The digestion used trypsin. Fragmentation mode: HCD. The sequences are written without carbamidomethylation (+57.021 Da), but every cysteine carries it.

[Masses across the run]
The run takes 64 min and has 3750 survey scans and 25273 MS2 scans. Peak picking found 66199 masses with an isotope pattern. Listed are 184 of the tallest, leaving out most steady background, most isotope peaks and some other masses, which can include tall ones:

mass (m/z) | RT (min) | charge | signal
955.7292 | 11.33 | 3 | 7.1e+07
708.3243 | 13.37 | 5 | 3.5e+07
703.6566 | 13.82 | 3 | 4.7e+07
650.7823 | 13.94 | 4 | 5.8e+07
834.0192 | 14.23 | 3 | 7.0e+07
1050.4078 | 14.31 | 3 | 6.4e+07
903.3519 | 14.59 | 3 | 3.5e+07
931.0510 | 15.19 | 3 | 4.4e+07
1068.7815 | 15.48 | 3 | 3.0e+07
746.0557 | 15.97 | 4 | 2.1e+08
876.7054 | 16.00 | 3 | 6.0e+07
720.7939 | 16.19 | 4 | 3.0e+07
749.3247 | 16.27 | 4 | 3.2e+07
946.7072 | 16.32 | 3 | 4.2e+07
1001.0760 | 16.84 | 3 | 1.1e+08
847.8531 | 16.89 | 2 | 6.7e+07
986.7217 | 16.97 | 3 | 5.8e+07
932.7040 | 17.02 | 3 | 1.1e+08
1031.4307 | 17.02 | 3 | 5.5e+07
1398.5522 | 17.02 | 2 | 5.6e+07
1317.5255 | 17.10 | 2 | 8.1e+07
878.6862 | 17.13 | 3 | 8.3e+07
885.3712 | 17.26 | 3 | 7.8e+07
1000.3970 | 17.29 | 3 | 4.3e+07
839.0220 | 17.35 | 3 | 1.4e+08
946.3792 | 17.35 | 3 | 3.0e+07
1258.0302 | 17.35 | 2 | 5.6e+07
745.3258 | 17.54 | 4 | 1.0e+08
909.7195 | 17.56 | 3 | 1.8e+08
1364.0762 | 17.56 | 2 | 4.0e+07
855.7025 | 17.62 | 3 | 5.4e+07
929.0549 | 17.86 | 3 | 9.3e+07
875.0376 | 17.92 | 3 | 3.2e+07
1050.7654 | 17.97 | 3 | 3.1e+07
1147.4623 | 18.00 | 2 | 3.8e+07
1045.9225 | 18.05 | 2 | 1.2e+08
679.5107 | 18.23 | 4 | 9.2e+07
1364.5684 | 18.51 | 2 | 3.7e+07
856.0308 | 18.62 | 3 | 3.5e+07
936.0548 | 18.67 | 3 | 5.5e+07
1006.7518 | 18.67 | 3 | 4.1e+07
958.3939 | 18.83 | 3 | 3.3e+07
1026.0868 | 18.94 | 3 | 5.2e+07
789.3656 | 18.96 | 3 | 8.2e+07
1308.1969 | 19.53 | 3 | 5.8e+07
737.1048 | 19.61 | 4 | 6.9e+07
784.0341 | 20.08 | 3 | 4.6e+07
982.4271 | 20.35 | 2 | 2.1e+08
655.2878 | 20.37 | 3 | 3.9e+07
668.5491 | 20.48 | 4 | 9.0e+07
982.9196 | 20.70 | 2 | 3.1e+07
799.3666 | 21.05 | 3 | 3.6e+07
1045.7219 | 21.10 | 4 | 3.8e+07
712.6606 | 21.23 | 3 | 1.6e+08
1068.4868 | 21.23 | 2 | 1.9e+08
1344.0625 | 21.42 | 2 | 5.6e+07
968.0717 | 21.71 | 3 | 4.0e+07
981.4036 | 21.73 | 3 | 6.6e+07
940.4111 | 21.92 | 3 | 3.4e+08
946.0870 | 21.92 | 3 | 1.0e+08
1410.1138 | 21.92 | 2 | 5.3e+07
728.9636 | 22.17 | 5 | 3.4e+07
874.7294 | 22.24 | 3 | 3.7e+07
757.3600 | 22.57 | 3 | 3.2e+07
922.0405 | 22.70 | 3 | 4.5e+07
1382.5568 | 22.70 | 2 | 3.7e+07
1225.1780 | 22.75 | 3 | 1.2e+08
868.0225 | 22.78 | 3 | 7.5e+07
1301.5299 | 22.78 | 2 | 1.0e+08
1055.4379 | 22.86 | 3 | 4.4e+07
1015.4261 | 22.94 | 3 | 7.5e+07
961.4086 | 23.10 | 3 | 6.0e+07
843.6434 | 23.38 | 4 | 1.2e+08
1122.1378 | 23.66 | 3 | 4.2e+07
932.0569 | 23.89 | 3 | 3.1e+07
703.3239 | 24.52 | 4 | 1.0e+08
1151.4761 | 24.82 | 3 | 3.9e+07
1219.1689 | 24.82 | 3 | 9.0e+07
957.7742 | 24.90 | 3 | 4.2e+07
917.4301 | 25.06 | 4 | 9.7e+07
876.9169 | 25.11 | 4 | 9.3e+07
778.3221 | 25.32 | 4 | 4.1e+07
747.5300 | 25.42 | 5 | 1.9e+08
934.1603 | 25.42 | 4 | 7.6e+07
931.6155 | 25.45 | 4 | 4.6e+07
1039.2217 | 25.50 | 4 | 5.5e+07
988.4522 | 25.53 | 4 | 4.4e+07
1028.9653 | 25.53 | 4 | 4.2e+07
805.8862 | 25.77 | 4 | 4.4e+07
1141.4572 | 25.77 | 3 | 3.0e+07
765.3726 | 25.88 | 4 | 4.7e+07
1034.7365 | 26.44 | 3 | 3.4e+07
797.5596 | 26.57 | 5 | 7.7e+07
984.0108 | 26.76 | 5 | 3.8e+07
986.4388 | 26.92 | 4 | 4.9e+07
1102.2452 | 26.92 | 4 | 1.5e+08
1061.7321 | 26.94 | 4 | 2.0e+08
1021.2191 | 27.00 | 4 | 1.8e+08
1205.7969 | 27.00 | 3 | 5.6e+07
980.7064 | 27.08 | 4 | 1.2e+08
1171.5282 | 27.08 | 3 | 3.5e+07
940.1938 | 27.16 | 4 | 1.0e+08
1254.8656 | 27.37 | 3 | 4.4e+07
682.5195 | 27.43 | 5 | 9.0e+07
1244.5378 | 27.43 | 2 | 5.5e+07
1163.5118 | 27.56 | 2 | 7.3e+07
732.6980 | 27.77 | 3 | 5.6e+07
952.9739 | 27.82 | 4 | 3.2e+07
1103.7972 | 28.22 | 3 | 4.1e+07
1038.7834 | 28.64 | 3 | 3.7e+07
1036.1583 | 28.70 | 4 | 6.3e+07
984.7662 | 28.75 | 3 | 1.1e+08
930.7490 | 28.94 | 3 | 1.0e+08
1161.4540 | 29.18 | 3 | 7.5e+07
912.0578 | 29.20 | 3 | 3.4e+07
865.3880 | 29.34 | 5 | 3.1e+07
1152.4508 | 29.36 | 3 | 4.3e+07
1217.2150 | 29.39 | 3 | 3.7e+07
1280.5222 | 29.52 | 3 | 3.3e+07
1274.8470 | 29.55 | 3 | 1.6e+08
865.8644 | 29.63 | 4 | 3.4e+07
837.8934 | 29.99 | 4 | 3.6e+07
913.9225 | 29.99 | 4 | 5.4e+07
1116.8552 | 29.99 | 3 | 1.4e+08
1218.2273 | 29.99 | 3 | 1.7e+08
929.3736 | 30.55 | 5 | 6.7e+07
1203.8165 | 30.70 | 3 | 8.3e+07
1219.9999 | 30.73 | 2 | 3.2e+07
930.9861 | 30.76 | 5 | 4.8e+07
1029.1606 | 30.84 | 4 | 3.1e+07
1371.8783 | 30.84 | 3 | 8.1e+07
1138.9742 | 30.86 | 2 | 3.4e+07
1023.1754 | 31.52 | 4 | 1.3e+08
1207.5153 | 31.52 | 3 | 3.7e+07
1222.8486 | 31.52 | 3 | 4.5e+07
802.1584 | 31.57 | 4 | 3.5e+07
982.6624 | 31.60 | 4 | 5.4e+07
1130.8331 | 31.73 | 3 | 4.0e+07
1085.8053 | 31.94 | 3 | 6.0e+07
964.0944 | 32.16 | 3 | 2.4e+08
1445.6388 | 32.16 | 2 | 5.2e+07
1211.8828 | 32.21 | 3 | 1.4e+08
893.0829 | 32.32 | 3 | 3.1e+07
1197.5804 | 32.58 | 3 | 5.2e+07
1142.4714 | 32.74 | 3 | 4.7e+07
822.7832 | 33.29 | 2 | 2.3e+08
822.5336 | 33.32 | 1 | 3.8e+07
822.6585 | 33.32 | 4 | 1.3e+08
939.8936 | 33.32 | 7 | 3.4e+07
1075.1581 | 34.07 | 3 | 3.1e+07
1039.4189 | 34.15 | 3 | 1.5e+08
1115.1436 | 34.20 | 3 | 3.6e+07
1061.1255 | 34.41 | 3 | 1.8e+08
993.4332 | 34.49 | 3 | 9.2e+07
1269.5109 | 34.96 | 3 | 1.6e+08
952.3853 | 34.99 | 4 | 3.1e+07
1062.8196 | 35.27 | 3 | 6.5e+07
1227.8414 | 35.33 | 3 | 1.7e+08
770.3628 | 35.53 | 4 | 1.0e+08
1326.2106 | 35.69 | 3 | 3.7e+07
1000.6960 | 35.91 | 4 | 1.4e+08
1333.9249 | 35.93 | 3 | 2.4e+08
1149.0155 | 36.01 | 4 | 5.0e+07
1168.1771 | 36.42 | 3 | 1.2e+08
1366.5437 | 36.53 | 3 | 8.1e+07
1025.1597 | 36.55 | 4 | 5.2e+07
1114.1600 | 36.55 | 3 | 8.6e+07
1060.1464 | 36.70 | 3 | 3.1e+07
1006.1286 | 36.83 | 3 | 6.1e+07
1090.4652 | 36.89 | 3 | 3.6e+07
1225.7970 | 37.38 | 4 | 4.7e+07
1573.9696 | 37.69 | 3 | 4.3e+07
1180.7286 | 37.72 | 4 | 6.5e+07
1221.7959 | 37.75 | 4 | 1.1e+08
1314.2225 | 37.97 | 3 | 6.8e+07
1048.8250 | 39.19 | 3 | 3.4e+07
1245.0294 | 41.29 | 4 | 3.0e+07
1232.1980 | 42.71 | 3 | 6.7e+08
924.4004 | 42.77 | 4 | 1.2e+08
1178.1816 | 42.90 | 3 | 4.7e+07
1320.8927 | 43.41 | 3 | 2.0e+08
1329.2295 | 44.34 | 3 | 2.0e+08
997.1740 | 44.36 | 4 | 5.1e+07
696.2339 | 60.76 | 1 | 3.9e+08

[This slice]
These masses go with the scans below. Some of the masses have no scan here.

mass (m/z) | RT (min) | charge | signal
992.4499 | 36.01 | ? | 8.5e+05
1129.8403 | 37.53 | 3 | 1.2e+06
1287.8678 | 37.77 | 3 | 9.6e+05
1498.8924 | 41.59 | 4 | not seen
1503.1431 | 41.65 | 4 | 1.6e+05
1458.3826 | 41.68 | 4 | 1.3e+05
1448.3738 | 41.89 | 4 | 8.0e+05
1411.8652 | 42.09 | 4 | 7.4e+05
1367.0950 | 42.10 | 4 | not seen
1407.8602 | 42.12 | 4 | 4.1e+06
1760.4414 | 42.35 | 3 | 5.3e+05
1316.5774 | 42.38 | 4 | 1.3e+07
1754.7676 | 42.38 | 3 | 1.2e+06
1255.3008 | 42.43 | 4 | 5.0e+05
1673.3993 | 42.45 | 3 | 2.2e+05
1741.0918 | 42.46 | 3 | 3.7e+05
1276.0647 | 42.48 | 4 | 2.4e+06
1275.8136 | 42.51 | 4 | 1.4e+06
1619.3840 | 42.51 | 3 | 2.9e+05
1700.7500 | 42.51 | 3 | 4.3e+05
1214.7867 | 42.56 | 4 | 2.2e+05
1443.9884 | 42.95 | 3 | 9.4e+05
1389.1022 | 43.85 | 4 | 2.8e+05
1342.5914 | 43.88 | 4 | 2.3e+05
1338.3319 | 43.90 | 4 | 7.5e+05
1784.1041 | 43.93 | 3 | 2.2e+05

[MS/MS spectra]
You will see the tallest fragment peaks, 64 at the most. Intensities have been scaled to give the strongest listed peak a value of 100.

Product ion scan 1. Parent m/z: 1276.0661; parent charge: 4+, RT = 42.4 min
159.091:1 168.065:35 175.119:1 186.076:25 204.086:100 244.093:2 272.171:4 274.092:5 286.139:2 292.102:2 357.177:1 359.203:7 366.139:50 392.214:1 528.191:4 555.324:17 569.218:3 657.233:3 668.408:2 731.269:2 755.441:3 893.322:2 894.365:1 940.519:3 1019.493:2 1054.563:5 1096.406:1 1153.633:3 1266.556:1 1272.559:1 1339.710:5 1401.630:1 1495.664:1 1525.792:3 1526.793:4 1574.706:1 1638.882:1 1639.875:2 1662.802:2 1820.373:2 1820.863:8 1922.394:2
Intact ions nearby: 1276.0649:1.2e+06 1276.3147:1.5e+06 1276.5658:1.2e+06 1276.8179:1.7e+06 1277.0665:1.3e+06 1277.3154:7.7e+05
Ions assigned: nothing assigned
Match: no peptide assigned

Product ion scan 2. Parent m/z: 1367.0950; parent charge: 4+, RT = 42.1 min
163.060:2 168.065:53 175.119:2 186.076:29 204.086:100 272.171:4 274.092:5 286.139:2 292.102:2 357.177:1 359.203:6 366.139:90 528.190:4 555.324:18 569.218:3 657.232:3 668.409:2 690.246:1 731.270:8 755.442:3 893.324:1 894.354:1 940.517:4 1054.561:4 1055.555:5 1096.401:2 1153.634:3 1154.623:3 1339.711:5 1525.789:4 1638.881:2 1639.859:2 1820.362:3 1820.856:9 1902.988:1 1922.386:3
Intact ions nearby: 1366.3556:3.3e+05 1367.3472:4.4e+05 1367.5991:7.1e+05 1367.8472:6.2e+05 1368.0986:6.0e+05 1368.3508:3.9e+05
Ions assigned: nothing assigned
Match: no peptide assigned

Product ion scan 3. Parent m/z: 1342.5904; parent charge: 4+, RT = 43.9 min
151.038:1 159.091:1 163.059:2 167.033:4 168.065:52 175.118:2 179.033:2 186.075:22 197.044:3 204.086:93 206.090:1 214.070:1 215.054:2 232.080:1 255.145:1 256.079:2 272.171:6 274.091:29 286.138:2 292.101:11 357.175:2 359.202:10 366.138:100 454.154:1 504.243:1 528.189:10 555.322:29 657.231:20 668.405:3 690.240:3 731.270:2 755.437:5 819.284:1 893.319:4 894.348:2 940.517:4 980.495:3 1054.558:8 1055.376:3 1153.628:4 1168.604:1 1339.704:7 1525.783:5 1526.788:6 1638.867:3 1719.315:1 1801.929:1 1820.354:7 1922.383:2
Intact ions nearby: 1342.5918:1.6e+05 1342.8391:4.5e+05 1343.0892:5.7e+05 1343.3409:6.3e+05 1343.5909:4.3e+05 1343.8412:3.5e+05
Ions assigned: nothing assigned
Match: none found

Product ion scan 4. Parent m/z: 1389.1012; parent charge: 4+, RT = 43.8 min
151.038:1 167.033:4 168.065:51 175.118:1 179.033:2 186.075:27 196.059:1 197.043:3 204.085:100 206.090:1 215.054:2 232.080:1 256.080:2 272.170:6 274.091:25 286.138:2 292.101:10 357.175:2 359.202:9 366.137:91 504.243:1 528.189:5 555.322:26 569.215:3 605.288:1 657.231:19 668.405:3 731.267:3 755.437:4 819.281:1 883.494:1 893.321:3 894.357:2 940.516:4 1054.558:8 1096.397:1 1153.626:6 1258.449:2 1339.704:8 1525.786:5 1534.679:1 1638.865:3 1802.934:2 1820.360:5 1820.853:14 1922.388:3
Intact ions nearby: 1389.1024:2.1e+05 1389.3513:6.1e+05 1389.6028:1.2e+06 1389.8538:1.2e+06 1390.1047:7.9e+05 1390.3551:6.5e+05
Ions assigned: nothing assigned
Match: none found

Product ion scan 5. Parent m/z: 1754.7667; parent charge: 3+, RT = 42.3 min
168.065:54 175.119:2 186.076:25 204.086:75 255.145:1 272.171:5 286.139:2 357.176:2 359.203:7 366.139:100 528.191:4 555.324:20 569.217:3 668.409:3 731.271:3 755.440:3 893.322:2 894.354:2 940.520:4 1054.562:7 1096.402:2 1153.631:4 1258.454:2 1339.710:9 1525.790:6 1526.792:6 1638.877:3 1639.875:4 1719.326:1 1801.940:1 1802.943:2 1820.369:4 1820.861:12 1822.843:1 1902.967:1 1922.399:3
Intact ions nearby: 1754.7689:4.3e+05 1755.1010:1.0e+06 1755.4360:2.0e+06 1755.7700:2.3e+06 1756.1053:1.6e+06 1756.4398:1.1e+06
Ions assigned: nothing assigned
Match: no confident match

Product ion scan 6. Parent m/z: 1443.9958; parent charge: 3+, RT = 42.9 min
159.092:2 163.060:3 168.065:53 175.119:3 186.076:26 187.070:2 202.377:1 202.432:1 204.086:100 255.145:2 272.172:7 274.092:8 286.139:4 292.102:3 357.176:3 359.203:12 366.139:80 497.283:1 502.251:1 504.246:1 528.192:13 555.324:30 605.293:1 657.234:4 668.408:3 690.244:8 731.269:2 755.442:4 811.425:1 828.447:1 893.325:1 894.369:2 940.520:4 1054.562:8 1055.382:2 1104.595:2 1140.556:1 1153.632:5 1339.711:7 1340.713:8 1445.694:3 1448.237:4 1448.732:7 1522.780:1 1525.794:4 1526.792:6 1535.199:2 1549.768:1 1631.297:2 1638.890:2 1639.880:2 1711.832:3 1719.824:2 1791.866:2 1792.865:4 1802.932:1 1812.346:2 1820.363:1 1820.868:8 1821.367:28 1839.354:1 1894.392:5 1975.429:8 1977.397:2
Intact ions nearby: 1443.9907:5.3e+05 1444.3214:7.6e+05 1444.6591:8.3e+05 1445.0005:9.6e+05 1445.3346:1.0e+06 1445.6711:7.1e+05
Ions assigned: nothing assigned
Match: unassigned

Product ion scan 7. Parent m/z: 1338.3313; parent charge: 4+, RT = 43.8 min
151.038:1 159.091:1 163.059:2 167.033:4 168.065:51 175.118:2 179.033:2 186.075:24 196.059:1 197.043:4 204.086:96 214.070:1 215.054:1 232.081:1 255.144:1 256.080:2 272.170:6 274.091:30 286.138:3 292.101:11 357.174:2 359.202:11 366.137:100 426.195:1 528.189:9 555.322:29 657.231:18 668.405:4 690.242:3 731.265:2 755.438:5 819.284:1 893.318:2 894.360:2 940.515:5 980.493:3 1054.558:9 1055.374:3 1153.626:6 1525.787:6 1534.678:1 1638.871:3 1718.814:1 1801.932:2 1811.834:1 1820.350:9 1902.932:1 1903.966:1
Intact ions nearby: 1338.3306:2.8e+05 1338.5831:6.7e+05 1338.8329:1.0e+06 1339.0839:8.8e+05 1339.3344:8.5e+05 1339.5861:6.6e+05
Ions assigned:
175.118 → y1 +R
272.170 → y2 +P
359.202 → y3 +S
555.322 → y5 +PV
668.405 → y6 +L
755.438 → y7 +S
940.515 → y9 +GQ
1054.558 → y10 +N
1153.626 → y11 +V
1525.787 → y13 +WW
1638.871 → y14 +L
1801.932 → y15 +Y
286.138 → b3 +DAV
357.174 → b4 +A
894.360 → b8
255.144 → y2-17
168.065 → ox HexNAc-2H2O
186.075 → ox HexNAc-H2O
204.086 → ox HexNAc
274.091 → ox NeuAc-H2O
292.101 → ox NeuAc
366.137 → ox HexHexNAc
528.189 → ox Hex2HexNAc
657.231 → ox HexHexNAcNeuAc
1718.814 → Y0^2
1820.350 → Y1^2
426.195 → int(PEAQ)
159.091 → immonium W
Match: DAVAFTCEPEAQN(HexNAc4Hex5NeuAc1)TTYLWWVNGQSLPVSPR - fairly confident

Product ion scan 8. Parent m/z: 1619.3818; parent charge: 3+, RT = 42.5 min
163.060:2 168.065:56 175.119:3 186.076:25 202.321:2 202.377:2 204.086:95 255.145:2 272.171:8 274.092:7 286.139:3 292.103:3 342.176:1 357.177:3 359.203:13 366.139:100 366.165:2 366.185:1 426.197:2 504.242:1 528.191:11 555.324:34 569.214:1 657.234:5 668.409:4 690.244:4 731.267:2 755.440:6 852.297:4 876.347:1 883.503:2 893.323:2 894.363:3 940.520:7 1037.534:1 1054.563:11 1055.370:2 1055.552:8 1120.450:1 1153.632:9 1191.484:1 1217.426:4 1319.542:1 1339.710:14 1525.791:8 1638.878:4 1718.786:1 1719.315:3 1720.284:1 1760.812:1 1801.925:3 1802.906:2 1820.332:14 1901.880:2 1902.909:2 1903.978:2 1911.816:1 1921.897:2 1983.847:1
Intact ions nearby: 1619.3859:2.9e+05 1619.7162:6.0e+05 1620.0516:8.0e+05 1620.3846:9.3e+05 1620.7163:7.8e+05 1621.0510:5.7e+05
Ions assigned: nothing assigned
Match: unidentified

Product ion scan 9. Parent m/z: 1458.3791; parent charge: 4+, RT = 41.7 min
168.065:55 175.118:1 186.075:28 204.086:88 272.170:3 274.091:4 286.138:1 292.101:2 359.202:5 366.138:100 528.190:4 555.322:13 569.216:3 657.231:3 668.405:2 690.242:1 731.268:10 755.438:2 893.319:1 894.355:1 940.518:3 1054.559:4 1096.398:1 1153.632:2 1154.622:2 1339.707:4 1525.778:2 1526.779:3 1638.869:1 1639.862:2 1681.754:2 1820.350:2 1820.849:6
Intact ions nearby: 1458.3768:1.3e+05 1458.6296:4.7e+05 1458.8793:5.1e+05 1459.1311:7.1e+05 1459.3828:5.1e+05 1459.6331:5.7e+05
Ions assigned: nothing assigned
Match: none found

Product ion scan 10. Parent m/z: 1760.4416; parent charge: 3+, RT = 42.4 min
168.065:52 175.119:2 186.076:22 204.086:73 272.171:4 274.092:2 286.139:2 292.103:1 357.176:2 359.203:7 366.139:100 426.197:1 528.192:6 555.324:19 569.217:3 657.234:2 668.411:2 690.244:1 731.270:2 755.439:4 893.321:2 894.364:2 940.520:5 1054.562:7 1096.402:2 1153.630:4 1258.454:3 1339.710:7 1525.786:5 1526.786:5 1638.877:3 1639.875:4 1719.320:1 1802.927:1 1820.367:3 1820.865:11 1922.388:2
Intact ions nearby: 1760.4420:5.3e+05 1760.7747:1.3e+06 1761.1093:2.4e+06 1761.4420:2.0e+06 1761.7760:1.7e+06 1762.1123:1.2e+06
Ions assigned: nothing assigned
Match: no reliable match

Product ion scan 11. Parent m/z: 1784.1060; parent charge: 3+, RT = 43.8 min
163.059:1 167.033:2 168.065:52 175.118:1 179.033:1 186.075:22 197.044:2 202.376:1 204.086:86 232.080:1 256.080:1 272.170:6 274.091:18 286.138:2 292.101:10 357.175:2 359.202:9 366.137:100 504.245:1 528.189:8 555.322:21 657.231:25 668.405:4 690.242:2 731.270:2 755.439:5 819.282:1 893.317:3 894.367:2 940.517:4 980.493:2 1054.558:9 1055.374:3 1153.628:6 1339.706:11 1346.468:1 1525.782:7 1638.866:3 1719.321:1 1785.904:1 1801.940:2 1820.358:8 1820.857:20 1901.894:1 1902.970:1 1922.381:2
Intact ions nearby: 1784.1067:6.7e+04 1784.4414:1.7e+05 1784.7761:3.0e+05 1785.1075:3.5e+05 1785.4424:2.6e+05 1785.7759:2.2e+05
Ions assigned: nothing assigned
Match: unidentified

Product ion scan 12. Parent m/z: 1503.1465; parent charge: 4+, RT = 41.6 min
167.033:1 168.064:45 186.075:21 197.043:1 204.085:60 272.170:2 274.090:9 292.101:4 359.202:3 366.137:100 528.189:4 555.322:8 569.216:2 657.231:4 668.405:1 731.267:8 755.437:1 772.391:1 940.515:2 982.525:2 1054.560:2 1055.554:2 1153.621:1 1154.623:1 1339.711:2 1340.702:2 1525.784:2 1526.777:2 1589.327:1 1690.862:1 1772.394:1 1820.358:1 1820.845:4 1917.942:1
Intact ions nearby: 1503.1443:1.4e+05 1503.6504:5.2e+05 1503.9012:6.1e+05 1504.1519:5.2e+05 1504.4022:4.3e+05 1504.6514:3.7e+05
Ions assigned: nothing assigned
Match: unassigned

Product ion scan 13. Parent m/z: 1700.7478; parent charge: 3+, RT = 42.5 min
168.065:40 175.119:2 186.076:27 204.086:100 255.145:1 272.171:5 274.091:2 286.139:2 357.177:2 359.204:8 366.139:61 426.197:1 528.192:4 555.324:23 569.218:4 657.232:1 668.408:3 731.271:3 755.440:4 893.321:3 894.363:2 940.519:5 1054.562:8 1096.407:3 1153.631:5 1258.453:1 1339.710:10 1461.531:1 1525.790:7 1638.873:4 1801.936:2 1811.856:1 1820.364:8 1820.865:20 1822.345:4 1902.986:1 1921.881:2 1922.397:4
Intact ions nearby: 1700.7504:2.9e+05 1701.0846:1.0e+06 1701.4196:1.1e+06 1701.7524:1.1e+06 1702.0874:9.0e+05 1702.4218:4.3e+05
Ions assigned:
175.119 → y1 +R
272.171 → y2 +P
359.204 → y3 +S
555.324 → y5 +PV
668.408 → y6 +L
755.440 → y7 +S
940.519 → y9 +GQ
1054.562 → y10 +N
1153.631 → y11 +V
1339.710 → y12 +W
1525.790 → y13 +W
1638.873 → y14 +L
1801.936 → y15 +Y
1902.986 → y16 +T
286.139 → b3 +DAV
357.177 → b4 +A
894.363 → b8
255.145 → y2-17
168.065 → ox HexNAc-2H2O
186.076 → ox HexNAc-H2O
204.086 → ox HexNAc
366.139 → ox HexHexNAc
528.192 → ox Hex2HexNAc
1820.364 → Y1^2
1921.881 → Y2^2
426.197 → int(PEAQ)
1820.865 → Y1^2 M+1
1922.397 → Y2^2 M+1
Match: DAVAFTCEPEAQN(HexNAc5Hex4)TTYLWWVNGQSLPVSPR - fairly confident

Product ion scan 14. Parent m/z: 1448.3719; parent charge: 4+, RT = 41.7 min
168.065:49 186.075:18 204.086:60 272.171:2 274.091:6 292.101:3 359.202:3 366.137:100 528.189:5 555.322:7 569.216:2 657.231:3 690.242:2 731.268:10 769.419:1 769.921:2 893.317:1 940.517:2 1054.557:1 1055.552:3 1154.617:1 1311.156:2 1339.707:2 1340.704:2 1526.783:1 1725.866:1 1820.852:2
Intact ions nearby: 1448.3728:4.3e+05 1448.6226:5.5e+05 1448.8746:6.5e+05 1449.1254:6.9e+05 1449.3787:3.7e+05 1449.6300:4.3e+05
Ions assigned: nothing assigned
Match: not identified

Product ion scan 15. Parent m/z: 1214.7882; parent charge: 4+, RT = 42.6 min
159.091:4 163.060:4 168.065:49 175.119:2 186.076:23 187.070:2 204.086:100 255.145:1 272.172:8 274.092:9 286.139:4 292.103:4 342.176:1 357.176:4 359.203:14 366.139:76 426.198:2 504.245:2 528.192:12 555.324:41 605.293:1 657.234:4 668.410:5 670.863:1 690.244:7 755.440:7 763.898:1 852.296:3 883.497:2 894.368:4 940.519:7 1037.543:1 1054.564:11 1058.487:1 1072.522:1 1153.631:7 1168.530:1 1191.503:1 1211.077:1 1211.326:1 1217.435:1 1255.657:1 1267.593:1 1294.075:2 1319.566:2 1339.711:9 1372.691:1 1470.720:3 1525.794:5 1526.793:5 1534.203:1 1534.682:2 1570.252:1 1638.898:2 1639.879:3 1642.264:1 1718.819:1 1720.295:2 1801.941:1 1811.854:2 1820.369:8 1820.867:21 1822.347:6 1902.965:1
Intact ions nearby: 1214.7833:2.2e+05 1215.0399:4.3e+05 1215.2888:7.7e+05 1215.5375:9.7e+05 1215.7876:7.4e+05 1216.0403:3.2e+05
Ions assigned:
175.119 → y1 +R
272.172 → y2 +P
359.203 → y3 +S
555.324 → y5 +PV
668.410 → y6 +L
755.440 → y7 +S
883.497 → y8 +Q
940.519 → y9 +G
1054.564 → y10 +N
1153.631 → y11 +V
1339.711 → y12 +W
1525.794 → y13 +W
1801.941 → y15 +YL
1902.965 → y16 +T
187.070 → b2 +DA
286.139 → b3 +V
357.176 → b4 +A
504.245 → b5 +F
605.293 → b6 +T
894.368 → b8 +CE
1191.503 → b11 +PEA
1319.566 → b12 +Q
255.145 → y2-17
342.176 → y3-17
1037.543 → y10-17
168.065 → ox HexNAc-2H2O
186.076 → ox HexNAc-H2O
204.086 → ox HexNAc
366.139 → ox HexHexNAc
528.192 → ox Hex2HexNAc
1718.819 → Y0^2
1820.369 → Y1^2
426.198 → int(PEAQ)
159.091 → immonium W
1526.793 → y13 M+1
1820.867 → Y1^2 M+1
Match: DAVAFTCEPEAQNTTYLWWVNGQSLPVSPR plus an N-glycan near 1420 Da; its composition is open - fairly confident

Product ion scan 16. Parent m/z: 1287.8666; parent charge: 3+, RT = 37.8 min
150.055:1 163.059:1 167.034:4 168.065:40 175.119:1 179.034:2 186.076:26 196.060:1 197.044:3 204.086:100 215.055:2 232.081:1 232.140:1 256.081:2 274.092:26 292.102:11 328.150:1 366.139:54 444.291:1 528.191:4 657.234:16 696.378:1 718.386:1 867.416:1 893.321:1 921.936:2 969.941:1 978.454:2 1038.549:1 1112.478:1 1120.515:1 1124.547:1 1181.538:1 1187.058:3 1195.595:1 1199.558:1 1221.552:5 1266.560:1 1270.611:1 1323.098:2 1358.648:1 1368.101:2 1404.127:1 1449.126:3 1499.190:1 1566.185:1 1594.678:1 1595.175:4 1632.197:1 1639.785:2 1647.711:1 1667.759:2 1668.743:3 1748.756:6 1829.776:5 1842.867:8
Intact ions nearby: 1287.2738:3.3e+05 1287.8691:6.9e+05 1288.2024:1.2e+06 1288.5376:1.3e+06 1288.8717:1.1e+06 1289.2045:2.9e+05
Ions assigned:
175.119 → y1 +R
232.140 → y2 +G
444.291 → y4 +VL
696.378 → y6 +HD
1038.549 → y9 +GWV
168.065 → ox HexNAc-2H2O
186.076 → ox HexNAc-H2O
204.086 → ox HexNAc
366.139 → ox HexHexNAc
528.191 → ox Hex2HexNAc
1221.552 → Y1^2
1323.098 → Y2^2
1404.127 → Y3^2
1566.185 → Y5^2
Match: VTTYCNETMTGWVHDVLGR, glycosylated (about 1623 Da of glycan, composition uncertain) - fairly confident

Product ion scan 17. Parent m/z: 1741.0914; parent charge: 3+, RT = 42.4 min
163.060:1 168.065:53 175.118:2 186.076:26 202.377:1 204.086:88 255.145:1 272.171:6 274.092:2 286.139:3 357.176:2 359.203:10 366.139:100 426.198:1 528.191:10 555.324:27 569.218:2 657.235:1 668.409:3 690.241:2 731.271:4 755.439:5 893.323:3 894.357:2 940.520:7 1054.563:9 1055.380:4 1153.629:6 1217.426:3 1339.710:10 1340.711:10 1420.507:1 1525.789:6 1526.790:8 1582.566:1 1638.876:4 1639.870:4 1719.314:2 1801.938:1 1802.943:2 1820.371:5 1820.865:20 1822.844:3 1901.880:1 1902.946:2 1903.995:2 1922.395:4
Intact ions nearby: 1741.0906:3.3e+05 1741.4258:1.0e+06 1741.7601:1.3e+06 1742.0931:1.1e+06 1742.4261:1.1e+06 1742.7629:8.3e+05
Ions assigned: nothing assigned
Match: unassigned

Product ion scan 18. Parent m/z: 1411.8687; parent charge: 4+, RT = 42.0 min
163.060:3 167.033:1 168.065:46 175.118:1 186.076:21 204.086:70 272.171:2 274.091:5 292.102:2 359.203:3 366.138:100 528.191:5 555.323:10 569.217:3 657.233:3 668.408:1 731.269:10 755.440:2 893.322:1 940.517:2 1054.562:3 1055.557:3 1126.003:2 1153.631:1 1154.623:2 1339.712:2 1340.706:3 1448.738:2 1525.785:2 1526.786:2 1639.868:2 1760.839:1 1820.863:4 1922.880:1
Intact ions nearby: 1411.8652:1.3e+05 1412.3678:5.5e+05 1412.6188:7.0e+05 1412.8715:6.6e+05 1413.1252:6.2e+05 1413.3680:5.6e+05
Ions assigned: nothing assigned
Match: no confident match

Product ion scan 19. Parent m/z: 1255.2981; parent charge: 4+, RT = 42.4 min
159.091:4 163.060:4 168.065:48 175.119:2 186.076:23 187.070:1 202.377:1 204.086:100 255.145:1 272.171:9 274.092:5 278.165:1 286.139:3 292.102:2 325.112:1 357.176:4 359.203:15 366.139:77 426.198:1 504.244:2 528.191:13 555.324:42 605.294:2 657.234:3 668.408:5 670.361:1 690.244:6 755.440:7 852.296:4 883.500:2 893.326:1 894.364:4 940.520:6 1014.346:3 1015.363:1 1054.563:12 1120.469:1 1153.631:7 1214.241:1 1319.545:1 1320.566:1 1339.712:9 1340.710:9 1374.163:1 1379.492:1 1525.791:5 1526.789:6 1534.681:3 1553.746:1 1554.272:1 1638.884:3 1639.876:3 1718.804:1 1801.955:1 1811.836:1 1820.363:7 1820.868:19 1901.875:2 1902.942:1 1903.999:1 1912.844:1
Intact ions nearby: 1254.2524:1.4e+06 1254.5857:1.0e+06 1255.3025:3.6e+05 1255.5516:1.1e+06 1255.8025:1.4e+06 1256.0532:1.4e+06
Ions assigned:
175.119 → y1 +R
272.171 → y2 +P
359.203 → y3 +S
555.324 → y5 +PV
278.165 → y5^2
668.408 → y6 +L
755.440 → y7 +S
883.500 → y8 +Q
940.520 → y9 +G
1054.563 → y10 +N
1153.631 → y11 +V
1339.712 → y12 +W
670.361 → y12^2
1525.791 → y13 +W
1638.884 → y14 +L
187.070 → b2 +DA
286.139 → b3 +V
357.176 → b4 +A
504.244 → b5 +F
605.294 → b6 +T
894.364 → b8 +CE
1120.469 → b10 +PE
1319.545 → b12 +AQ
255.145 → y2-17
168.065 → ox HexNAc-2H2O
186.076 → ox HexNAc-H2O
204.086 → ox HexNAc
366.139 → ox HexHexNAc
528.191 → ox Hex2HexNAc
1718.804 → Y0^2
1820.363 → Y1^2
426.198 → int(PEAQ)
159.091 → immonium W
1340.710 → y12 M+1
1526.789 → y13 M+1
1639.876 → y14 M+1
1820.868 → Y1^2 M+1
Match: DAVAFTCEPEAQNTTYLWWVNGQSLPVSPR plus an N-glycan near 1582 Da; its composition is open - fairly confident

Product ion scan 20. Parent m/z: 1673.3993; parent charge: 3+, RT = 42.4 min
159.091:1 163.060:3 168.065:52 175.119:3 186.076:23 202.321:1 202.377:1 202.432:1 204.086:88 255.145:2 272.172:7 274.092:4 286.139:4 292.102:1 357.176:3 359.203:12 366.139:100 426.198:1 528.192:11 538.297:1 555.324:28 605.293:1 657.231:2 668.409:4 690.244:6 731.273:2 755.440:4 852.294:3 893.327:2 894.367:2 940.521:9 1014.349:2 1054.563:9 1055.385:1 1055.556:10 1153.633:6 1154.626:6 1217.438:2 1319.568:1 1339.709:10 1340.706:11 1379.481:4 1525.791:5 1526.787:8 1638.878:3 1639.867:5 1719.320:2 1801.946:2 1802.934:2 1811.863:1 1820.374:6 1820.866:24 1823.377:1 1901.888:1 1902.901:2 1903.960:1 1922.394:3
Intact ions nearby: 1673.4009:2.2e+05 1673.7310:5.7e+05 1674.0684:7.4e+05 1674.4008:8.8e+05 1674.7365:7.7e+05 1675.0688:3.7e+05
Ions assigned: nothing assigned
Match: unassigned

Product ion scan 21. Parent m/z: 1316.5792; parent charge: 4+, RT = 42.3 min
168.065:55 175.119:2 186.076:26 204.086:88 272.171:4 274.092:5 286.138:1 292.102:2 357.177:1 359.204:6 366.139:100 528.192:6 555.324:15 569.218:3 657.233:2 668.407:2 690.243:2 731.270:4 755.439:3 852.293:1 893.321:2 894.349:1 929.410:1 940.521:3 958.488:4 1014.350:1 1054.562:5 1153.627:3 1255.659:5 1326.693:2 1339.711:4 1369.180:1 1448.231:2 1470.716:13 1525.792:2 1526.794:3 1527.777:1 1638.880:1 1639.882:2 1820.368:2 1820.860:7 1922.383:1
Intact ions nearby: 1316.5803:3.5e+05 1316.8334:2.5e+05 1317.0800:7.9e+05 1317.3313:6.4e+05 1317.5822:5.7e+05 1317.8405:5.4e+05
Ions assigned: nothing assigned
Match: unassigned

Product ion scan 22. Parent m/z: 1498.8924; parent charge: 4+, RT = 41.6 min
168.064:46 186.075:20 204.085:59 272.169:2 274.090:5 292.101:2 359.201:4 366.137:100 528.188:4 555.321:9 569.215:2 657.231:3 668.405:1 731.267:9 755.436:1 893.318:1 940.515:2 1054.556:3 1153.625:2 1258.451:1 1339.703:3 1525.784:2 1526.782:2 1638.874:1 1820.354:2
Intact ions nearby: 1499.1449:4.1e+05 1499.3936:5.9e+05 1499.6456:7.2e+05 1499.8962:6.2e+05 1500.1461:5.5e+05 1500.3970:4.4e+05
Ions assigned: nothing assigned
Match: unidentified

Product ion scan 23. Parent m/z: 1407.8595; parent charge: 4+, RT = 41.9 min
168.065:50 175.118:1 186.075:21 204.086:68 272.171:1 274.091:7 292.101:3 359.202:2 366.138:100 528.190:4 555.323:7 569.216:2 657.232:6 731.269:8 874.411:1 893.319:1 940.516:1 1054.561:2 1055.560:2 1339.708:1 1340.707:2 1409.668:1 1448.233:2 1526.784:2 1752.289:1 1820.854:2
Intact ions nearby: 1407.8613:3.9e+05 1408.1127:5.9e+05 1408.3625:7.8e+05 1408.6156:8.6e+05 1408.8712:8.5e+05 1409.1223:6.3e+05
Ions assigned: nothing assigned
Match: unidentified

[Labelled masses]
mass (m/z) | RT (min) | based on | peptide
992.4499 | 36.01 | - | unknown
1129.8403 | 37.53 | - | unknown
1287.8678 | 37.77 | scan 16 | VTTYCNETMTGWVHDVLGR with an N-glycan of about 1623 Da, composition not settled
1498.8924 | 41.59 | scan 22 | unknown
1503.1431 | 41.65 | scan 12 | unknown
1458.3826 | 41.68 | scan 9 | unknown
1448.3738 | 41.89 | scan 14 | unknown
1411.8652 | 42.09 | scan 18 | unknown
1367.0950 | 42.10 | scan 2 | unknown
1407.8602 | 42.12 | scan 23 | unknown
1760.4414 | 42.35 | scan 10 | unknown
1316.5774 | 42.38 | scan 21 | unknown
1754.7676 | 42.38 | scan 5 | unknown
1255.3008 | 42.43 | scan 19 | DAVAFTCEPEAQNTTYLWWVNGQSLPVSPR carrying about 1582 Da of N-glycan of unsettled composition
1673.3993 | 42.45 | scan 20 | unknown
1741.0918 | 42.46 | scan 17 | unknown
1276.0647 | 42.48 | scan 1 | unknown
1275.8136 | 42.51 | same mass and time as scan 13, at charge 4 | DAVAFTCEPEAQN(HexNAc5Hex4)TTYLWWVNGQSLPVSPR
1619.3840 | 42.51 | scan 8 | unknown
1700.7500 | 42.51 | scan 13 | DAVAFTCEPEAQN(HexNAc5Hex4)TTYLWWVNGQSLPVSPR
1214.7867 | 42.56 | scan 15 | DAVAFTCEPEAQNTTYLWWVNGQSLPVSPR, glycosylated (about 1420 Da of glycan, composition uncertain)
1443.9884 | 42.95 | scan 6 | unknown
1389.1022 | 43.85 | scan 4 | unknown
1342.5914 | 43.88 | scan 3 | unknown
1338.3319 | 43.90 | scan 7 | DAVAFTCEPEAQN(HexNAc4Hex5NeuAc1)TTYLWWVNGQSLPVSPR
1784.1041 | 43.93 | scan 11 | unknown